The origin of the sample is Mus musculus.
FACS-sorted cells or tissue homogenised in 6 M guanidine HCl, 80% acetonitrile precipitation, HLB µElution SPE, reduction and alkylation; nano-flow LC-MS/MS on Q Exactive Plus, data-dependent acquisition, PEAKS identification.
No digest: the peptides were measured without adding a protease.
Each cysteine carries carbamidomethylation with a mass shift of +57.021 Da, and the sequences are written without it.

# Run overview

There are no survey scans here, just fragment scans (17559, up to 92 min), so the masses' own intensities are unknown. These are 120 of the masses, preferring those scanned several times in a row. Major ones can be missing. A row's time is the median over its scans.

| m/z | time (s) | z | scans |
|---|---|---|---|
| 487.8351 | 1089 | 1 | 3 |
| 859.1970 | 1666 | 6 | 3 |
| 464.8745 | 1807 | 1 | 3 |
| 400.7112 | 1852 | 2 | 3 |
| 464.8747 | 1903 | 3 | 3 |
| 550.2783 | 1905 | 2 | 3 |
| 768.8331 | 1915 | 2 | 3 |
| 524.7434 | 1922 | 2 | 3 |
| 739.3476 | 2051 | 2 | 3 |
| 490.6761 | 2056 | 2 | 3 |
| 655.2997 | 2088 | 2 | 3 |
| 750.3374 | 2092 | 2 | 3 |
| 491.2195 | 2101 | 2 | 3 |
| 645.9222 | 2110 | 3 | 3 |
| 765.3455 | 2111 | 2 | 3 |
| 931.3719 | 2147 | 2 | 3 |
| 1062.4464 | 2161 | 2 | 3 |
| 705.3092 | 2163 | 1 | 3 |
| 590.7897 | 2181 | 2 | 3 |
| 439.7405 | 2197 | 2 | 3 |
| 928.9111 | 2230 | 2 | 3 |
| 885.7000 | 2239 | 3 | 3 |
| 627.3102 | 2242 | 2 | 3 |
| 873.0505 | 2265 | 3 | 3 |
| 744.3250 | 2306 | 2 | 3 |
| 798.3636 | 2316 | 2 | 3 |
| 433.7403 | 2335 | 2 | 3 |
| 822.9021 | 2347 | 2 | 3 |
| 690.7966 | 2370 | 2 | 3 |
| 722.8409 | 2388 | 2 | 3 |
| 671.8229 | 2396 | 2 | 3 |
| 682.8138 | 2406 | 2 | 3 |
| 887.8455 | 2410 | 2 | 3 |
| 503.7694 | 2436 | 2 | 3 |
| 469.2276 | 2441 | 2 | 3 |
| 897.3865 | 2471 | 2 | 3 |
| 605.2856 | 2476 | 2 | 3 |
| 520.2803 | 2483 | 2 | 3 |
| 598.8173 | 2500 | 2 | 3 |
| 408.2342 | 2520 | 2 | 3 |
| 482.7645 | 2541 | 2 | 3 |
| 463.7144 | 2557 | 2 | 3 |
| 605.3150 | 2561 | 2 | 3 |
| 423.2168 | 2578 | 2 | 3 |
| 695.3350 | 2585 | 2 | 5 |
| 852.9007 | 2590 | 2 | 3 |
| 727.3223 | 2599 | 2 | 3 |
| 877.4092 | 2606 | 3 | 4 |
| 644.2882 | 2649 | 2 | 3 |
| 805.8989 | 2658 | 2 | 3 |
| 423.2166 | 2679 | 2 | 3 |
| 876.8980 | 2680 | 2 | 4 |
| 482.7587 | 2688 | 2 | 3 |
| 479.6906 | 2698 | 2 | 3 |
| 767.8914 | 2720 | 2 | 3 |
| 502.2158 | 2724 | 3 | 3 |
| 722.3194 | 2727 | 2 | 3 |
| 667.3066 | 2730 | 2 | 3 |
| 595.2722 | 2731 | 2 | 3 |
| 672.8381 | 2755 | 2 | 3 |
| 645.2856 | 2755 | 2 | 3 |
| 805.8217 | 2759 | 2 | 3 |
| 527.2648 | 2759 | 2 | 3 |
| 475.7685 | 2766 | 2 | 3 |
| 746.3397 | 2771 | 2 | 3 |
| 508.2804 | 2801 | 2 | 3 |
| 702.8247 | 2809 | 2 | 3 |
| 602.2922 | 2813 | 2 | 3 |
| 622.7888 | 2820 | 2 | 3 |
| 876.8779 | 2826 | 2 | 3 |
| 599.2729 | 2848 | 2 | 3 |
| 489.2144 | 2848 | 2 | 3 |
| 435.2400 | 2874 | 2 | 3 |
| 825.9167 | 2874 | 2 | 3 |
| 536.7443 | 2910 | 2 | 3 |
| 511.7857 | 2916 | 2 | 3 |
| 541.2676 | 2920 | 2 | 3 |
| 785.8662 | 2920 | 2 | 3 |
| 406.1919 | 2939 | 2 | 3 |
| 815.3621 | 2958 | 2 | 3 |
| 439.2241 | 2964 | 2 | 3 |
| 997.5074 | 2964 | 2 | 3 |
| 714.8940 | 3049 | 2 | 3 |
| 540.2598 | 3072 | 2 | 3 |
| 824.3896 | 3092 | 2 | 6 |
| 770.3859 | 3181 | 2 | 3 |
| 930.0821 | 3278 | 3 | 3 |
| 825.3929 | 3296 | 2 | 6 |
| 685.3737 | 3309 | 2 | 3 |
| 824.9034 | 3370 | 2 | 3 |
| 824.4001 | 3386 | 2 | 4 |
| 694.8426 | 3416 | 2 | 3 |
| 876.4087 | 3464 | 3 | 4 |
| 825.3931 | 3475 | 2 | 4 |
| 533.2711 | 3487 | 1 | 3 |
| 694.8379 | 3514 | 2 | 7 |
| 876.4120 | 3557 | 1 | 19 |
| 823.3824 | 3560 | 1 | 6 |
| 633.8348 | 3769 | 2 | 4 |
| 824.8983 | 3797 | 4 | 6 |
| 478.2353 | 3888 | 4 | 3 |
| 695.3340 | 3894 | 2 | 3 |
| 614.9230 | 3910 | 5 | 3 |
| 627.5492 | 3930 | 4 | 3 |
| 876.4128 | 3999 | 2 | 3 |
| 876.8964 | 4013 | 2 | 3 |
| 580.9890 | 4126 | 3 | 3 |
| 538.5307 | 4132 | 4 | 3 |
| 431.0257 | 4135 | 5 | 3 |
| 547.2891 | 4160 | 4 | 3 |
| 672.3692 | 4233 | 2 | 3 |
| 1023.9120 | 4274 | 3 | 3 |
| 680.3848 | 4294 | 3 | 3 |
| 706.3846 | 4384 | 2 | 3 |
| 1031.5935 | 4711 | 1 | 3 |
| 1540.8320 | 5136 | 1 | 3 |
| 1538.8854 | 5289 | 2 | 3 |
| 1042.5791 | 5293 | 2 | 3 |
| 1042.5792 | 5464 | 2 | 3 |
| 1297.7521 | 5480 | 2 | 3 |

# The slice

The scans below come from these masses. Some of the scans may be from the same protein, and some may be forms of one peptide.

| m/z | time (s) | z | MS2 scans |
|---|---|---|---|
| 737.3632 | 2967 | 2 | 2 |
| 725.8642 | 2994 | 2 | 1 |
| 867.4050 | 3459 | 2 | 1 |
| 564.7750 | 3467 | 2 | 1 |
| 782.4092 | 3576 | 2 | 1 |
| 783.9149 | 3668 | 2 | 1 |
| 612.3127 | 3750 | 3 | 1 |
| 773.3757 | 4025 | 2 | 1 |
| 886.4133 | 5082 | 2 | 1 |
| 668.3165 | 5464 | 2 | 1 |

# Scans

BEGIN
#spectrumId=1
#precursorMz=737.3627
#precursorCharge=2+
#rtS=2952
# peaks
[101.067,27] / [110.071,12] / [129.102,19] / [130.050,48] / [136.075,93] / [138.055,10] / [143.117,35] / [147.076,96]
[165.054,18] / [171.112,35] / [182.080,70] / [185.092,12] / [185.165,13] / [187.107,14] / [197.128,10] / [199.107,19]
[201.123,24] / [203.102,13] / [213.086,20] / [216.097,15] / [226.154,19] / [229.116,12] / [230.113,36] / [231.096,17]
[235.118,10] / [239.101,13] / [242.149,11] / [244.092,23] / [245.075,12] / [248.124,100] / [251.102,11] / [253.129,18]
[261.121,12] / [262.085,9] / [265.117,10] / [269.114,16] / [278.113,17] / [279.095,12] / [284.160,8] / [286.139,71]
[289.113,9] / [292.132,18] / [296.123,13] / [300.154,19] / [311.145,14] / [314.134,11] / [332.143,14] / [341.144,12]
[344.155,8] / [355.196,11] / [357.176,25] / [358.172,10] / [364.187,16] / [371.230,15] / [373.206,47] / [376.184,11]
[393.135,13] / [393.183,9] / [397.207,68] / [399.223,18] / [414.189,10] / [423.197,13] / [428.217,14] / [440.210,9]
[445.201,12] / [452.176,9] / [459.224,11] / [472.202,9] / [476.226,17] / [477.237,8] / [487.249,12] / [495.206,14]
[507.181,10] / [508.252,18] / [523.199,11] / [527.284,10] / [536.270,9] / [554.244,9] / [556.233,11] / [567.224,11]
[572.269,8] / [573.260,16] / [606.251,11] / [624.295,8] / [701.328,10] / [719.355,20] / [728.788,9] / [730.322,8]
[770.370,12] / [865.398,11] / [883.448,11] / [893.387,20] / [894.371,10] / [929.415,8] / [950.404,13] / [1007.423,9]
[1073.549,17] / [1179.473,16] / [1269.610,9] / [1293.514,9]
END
Peptide candidates:
1. AVDLQDQINTQTQ [99%]
From: Apolipoprotein A-IV (Apoa4, P06728)
Ion assignments:
130.050,y1-NH3
143.117,a2
147.076,y1
171.112,b2
230.113,y2-H2O
231.096,y2-NH3
248.124,y2
286.139,b3
344.155,int NTQ
357.176,int DLQ
358.172,y3-H2O
371.230,a4
376.184,y3
399.223,b4
445.201,int NTQT
459.224,y4-H2O
472.202,int DLQD
477.237,y4
527.284,b5
573.260,y5-H2O
624.295,b6-H2O
770.370,b7
883.448,b8

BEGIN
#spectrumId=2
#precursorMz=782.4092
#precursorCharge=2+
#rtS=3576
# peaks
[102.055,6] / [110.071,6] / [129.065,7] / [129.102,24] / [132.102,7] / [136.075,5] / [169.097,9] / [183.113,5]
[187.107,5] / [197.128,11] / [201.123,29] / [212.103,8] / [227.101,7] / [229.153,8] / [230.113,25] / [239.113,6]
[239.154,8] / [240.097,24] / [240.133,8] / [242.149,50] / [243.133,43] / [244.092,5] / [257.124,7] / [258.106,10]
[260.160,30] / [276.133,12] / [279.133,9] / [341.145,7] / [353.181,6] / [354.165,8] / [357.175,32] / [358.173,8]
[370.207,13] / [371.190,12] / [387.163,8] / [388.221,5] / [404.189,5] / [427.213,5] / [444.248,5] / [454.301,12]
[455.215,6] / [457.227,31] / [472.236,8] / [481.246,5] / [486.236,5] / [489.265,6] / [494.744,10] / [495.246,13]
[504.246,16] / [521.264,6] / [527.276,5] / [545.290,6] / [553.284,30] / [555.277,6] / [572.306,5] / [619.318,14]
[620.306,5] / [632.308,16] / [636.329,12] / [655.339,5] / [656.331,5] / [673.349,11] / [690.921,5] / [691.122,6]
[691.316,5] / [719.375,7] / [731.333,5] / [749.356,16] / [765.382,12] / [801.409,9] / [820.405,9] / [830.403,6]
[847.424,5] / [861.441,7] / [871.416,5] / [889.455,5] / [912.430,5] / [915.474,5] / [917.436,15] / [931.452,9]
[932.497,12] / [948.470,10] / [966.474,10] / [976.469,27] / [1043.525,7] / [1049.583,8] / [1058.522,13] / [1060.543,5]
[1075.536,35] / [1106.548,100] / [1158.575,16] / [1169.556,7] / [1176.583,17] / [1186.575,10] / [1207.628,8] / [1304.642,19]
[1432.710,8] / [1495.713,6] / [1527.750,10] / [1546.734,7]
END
Peptide candidates:
1. VEQFQKTDVTQQL [90%]
From: Apolipoprotein A-IV (Apoa4, P06728)
Ion assignments:
102.055,imm E
132.102,y1
201.123,a2
242.149,y2-H2O
243.133,y2-NH3
260.160,y2
357.175,b3
358.173,int TQQ
370.207,y3-H2O
371.190,y3-NH3
388.221,y3
404.189,int QFQ
472.236,y4-NH3
486.236,b4-H2O
489.265,y4
504.246,b4
632.308,b5
861.441,b7
915.474,y8-NH3
932.497,y8
948.470,a8
976.469,b8
1043.525,y9-NH3
1058.522,b9-NH3
1075.536,b9
1158.575,b10-H2O
1176.583,b10
1207.628,y10
1304.642,b11
1432.710,b12

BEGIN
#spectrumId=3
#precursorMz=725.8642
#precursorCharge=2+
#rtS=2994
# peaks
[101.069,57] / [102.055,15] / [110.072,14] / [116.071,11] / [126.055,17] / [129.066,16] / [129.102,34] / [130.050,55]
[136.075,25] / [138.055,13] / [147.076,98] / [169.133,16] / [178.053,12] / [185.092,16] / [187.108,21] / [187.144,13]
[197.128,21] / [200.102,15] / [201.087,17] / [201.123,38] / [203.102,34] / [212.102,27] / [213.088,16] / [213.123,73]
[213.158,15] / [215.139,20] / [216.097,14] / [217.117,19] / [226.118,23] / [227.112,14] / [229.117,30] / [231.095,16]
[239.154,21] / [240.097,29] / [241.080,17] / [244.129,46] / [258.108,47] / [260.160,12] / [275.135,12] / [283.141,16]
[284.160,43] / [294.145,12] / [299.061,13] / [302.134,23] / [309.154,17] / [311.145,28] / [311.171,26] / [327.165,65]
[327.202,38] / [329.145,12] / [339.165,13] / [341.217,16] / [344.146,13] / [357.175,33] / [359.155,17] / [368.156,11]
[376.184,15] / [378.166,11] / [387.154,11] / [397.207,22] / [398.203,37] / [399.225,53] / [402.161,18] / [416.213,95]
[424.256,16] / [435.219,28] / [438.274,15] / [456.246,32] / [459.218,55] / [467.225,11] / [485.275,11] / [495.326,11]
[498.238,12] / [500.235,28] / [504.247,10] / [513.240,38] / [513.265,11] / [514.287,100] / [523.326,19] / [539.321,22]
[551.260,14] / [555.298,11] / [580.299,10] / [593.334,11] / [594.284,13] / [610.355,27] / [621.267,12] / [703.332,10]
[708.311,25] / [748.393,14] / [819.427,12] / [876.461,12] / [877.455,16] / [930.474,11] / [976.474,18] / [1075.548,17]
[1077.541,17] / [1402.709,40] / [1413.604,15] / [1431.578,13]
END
Against scan 2, the neutral mass is about 113.09 Da lighter. The peaks in common include that scan's b3, b4, b8 and b9. Moved by the same mass: that scan's y3 to 275.135 (y2 here), y4 to 376.184 (y3 here).
Peptide candidates:
1. VEQFQKTDVTQQ [99%]
From: Apolipoprotein A-IV (Apoa4, P06728)
Ion assignments:
102.055,imm E
129.066,y1-H2O
130.050,y1-NH3
147.076,y1
201.123,a2
229.117,b2
258.108,y2-NH3
275.135,y2
339.165,b3-H2O
357.175,b3
359.155,y3-NH3
376.184,y3
504.247,b4
819.427,y7
976.474,b8
1075.548,b9
1077.541,y9-NH3

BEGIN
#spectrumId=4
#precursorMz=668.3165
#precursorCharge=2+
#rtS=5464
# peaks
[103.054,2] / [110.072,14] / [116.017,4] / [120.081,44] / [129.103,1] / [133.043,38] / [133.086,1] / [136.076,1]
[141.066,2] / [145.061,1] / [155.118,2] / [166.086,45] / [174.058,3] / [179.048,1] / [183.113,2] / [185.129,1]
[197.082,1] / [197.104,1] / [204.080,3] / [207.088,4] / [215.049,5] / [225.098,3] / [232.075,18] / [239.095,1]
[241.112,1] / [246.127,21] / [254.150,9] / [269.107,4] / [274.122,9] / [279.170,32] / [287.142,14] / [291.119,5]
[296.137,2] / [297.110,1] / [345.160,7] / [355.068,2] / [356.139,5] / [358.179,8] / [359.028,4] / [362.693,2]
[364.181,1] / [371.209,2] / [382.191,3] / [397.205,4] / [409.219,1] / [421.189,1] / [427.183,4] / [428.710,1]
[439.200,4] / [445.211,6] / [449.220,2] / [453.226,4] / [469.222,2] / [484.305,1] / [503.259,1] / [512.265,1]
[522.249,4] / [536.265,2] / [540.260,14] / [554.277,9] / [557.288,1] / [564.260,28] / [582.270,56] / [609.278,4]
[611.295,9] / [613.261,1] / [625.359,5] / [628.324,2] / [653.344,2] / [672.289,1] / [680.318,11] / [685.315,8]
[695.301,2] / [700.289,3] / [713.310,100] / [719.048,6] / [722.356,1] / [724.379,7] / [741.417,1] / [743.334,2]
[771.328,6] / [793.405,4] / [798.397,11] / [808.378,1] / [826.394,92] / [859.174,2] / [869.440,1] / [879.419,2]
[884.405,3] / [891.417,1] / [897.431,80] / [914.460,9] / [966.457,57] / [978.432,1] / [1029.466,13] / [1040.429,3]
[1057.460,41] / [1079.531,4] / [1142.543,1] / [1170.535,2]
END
Peptide candidates:
1. (ac)-MIASHMIACLF [99%]
From: Hexokinase-2 (Hk2, O08528)
Ion assignments:
110.072,imm H
120.081,imm F
133.043,imm C(cam)
166.086,y1
174.058,b1
185.129,int IA
197.104,int SH-CO
204.080,int AC-CO
207.088,int SH-H2O
225.098,int SH
232.075,int AC
241.112,int HM-CO
246.127,int CL-CO
269.107,int HM
274.122,int CL
279.170,y2
287.142,b2
296.137,int ASH
345.160,int IAC
356.139,int SHM
358.179,b3
382.191,int HMI
409.219,int IASH
421.189,y3-H2O
439.200,y3
445.211,b4
449.220,b8(2+)
453.226,int HMIA
469.222,int SHMI
554.277,a5
564.260,b5-H2O
582.270,b5
685.315,a6
695.301,b6-H2O
713.310,b6
798.397,a7
808.378,b7-H2O
826.394,b7
869.440,a8
879.419,b8-H2O
891.417,y7
897.431,b8
1029.466,a9
1057.460,b9
1142.543,a10
1170.535,b10

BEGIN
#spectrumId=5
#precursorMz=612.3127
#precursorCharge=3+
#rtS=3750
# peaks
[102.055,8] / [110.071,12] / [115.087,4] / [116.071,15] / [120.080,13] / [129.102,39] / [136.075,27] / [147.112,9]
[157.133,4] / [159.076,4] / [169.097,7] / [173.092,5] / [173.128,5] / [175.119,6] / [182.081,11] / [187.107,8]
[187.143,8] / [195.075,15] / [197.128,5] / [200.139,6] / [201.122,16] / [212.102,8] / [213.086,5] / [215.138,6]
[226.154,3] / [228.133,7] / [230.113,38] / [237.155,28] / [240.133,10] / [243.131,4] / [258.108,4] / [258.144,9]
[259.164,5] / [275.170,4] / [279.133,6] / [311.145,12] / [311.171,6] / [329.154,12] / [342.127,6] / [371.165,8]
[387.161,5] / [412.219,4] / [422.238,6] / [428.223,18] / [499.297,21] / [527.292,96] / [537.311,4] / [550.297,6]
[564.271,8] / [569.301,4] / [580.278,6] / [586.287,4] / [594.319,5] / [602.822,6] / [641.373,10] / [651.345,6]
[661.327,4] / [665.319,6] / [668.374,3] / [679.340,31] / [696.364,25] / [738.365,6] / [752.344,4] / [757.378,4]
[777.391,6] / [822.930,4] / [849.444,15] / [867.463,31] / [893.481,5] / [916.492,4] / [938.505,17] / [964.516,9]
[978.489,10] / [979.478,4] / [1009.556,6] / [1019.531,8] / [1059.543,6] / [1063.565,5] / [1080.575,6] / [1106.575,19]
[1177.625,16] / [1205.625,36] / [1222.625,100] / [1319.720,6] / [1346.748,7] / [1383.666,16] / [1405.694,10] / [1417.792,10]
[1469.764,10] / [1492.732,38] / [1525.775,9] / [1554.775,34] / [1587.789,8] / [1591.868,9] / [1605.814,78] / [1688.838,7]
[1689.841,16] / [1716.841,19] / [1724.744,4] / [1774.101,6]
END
Peptide candidates:
1. TQLSNNAKEAVEQFQK [99%]
From: Apolipoprotein A-IV (Apoa4, P06728)
Ion assignments:
102.055,imm E
120.080,imm F
129.102,y1-H2O
147.112,y1
212.102,b2-H2O
213.086,b2-NH3
230.113,b2
258.144,y2-NH3
275.170,y2
387.161,int SNNA
412.219,b4-H2O
422.238,y3
428.223,int NNAK
550.297,y4
661.327,y5-H2O
679.340,y5
738.365,y13-NH3(2+)
849.444,y7
978.489,y8
1106.575,y9
1177.625,y10
1405.694,y12
1492.732,y13
1605.814,y14
1716.841,y15-NH3

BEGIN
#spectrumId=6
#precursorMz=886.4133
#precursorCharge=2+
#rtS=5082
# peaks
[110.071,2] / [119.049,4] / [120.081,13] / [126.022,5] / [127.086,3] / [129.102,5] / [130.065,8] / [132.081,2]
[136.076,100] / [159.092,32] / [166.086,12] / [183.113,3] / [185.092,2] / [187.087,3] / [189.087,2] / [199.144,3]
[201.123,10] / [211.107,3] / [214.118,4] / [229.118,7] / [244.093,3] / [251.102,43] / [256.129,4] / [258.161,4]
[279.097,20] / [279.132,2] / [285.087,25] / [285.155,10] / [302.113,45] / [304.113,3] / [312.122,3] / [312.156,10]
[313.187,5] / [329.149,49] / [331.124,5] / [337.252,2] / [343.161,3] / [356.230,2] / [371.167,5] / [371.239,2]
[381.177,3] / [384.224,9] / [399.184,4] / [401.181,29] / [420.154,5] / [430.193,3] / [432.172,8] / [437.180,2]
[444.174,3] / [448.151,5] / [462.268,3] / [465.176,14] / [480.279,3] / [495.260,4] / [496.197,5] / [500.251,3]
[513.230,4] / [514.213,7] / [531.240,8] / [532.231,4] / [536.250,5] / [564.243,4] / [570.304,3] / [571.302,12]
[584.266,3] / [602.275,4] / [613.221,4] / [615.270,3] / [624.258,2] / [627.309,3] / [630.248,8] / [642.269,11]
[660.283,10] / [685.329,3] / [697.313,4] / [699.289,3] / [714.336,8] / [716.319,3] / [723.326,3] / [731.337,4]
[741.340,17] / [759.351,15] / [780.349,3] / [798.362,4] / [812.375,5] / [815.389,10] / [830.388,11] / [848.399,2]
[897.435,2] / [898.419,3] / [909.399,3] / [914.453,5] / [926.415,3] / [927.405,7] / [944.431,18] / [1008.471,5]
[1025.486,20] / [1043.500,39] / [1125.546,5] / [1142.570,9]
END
Peptide candidates:
1. EVTSDQVANVVWDYF [99%]
From: Apolipoprotein A-IV (Apoa4, P06728)
Ion assignments:
120.081,imm F
136.076,imm Y
159.092,imm W
166.086,y1
189.087,int TS
199.144,int VV
201.123,a2
211.107,b2-H2O
214.118,int NV
229.118,b2
244.093,int DQ
251.102,int DY-CO
279.097,int DY
285.155,int VAN
302.113,int WD
304.113,int TSD
312.156,b3-H2O
313.187,int NVV
329.149,y2
331.124,int SDQ
343.161,int DQV
384.224,int VANV
399.184,b4-H2O
401.181,int VWD
430.193,int SDQV
432.172,int TSDQ
444.174,y3
465.176,int WDY
500.251,int VVWD
514.213,b5-H2O
564.243,int VWDY
642.269,b6-H2O
660.283,b6
741.340,b7-H2O
759.351,b7
812.375,b8-H2O
830.388,b8
926.415,b9-H2O
927.405,b9-NH3
944.431,b9
1025.486,b10-H2O
1043.500,b10
1125.546,b11-NH3
1142.570,b11

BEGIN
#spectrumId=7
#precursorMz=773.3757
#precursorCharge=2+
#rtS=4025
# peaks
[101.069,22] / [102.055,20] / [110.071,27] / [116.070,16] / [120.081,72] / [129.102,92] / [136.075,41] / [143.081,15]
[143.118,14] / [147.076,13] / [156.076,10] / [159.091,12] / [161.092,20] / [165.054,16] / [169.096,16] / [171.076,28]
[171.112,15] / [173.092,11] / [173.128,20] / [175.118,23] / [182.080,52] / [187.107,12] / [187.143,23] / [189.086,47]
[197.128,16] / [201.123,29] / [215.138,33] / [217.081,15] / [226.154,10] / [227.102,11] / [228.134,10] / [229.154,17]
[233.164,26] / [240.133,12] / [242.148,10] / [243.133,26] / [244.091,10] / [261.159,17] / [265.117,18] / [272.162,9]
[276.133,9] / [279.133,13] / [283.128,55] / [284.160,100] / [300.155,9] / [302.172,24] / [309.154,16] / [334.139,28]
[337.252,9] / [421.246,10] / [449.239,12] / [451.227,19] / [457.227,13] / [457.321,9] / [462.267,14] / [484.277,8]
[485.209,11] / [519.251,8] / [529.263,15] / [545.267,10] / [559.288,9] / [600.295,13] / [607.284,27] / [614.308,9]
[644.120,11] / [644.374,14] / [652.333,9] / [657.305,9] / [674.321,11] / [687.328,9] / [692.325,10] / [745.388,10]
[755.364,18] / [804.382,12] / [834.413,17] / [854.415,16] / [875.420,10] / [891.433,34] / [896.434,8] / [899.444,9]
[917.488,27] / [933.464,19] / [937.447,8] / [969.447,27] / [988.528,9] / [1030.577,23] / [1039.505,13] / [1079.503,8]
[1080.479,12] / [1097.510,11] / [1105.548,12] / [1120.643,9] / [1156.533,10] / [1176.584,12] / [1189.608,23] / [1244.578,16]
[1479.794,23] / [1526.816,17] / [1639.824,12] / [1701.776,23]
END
Peptide candidates:
1. STLFQDKLGDASTY [99%]
From: Apolipoprotein A-IV (Apoa4, P06728)
Ion assignments:
120.081,imm F
136.075,imm Y
161.092,a2
171.076,b2-H2O
182.080,y1
189.086,b2
244.091,int GDA
265.117,y2-H2O
283.128,y2
284.160,b3-H2O
302.172,b3
421.246,a4
449.239,b4
519.251,int FQDK
559.288,b5-H2O
674.321,b6-H2O
692.325,b6
854.415,y8
969.447,y9
1079.503,y10-H2O
1080.479,y10-NH3
1097.510,y10
1105.548,b10
1176.584,b11
1244.578,y11

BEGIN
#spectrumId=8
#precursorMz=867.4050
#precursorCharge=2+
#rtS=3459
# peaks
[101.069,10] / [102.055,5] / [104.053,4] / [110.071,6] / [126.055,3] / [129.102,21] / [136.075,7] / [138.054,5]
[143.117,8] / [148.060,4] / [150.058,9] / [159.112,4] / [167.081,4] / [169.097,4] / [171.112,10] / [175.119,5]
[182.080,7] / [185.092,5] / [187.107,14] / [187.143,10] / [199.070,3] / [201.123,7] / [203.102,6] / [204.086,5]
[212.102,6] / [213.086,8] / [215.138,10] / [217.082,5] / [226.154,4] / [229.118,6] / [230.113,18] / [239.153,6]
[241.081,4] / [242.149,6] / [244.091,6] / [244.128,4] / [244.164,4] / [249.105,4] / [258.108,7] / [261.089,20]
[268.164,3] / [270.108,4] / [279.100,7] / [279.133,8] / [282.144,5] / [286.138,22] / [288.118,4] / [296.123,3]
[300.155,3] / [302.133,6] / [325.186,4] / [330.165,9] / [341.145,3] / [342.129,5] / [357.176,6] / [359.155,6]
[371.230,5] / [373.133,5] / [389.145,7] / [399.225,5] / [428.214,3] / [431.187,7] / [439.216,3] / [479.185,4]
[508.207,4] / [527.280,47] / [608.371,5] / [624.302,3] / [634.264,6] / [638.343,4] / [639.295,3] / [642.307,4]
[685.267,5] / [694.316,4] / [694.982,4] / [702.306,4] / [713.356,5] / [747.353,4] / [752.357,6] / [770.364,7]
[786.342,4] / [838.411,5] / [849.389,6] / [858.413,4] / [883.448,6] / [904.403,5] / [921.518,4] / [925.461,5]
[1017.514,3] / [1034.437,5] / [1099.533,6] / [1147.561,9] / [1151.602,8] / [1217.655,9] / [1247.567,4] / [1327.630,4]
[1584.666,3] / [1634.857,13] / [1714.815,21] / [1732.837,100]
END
Against scan 1, this peptide measures about 260.08 Da heavier. The peaks in common include that scan's b2, b3, b4, b5, b7 and b8. Moved by the same mass: scan 1's y2 to 508.207 (y4 here).
Peptide candidates:
1. AVDLQDQINTQTQEM [99%]
From: Apolipoprotein A-IV (Apoa4, P06728)
Ion assignments:
101.069,imm Q
102.055,imm E
104.053,imm M
143.117,a2
150.058,y1
171.112,b2
261.089,y2-H2O
279.100,y2
286.138,b3
341.145,int TQE-H2O
357.176,int DLQ
359.155,int TQE
371.230,a4
389.145,y3-H2O
399.225,b4
508.207,y4
527.280,b5
624.302,b6-H2O
642.307,b6
752.357,b7-H2O
770.364,b7
883.448,b8

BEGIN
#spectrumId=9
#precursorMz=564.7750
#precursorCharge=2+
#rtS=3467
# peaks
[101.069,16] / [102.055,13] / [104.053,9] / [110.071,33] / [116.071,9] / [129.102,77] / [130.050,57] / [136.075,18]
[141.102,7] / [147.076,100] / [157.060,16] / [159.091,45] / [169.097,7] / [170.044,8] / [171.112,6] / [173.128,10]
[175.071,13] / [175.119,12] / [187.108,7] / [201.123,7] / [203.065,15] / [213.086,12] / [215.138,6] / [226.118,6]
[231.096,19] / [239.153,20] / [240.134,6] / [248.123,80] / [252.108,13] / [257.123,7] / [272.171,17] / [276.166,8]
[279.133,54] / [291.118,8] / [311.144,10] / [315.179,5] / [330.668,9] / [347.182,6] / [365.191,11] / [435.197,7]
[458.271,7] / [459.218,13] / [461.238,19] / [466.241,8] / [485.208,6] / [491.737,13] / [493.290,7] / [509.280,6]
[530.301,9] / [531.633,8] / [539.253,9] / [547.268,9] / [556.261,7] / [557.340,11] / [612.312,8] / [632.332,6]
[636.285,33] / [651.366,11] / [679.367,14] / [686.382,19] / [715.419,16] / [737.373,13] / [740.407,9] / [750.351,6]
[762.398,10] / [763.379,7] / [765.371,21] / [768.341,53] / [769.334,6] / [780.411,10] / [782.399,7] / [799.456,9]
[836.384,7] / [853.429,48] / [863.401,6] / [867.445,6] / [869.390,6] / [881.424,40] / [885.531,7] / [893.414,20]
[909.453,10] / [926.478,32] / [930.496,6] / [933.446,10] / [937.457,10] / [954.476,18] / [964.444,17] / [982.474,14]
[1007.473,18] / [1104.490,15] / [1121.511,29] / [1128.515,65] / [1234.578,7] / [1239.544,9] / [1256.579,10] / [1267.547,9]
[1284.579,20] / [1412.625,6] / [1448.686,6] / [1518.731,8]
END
Peptide candidates:
1. SDWKHNITQ [99%]
From: Gastric inhibitory polypeptide (Gip, P48756)
Ion assignments:
101.069,imm Q
110.071,imm H
130.050,y1-NH3
147.076,y1
159.091,imm W
175.071,a2
203.065,b2
231.096,y2-NH3
248.123,y2
365.191,int HNI
466.241,int HNIT
491.737,b8(2+)
493.290,int KHNI
556.261,parent-NH3(2+)
612.312,y5
636.285,b5-H2O
740.407,y6
768.341,b6
853.429,a7
863.401,b7-H2O
881.424,b7
909.453,y7-NH3
926.478,y7
954.476,a8
982.474,b8

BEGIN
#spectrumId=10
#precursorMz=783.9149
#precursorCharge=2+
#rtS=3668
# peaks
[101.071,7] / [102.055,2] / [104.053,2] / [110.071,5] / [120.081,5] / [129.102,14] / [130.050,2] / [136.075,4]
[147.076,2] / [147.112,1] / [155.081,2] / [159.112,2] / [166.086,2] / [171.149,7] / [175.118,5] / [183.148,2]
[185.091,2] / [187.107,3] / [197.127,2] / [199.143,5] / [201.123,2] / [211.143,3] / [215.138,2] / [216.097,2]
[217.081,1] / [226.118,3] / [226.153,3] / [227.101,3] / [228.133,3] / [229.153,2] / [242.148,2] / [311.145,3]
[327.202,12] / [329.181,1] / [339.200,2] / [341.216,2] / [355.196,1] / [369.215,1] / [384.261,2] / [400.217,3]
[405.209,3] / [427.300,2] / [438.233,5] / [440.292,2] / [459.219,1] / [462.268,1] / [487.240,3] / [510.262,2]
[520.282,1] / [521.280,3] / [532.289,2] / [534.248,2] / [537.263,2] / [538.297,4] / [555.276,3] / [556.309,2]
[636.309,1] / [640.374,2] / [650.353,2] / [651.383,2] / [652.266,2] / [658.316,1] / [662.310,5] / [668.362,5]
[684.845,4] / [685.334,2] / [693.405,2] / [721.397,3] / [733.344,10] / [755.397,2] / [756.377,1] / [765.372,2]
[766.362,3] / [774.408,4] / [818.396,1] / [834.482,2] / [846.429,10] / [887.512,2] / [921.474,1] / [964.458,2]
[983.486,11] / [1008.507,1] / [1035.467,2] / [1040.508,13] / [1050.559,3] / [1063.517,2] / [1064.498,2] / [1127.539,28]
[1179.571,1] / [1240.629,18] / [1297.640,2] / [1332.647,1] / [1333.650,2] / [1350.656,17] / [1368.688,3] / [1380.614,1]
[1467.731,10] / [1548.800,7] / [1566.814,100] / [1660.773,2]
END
Peptide candidates:
1. VVQLSGHLAQETER [99%]
From: Apolipoprotein A-IV (Apoa4, P06728)
Ion assignments:
101.071,imm Q
102.055,imm E
110.071,imm H
171.149,a2
175.118,y1
199.143,b2
327.202,b3
329.181,int QLS
341.216,int VQL
405.209,y3
534.248,y4
662.310,y5
684.845,y12(2+)
693.405,a7
721.397,b7
733.344,y6
834.482,b8
846.429,y7
887.512,b9-H2O
983.486,y8
1040.508,y9
1127.539,y10
1240.629,y11
1368.688,y12
1566.814,parent

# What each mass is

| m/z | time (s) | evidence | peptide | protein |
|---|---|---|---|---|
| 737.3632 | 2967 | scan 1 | AVDLQDQINTQTQ | Apoa4 |
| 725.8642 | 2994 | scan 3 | VEQFQKTDVTQQ | Apoa4 |
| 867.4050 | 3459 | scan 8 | AVDLQDQINTQTQEM | Apoa4 |
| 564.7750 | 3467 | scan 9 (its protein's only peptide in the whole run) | SDWKHNITQ | Gip (rests on one peptide) |
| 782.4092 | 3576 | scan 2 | VEQFQKTDVTQQL | Apoa4 |
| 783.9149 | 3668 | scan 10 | VVQLSGHLAQETER | Apoa4 |
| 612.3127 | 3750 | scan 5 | TQLSNNAKEAVEQFQK | Apoa4 |
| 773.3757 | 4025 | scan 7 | STLFQDKLGDASTY | Apoa4 |
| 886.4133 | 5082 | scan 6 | EVTSDQVANVVWDYF | Apoa4 |
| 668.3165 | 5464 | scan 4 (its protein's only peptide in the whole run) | (ac)-MIASHMIACLF | Hk2 (rests on one peptide) |

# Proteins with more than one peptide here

- Scans 1, 2, 3, 5, 6, 7, 8 and 10: 8 peptides of Apolipoprotein A-IV (Apoa4, P06728). These scans cover residues 21-72, 84-97 and 139-153 of its 395 residues.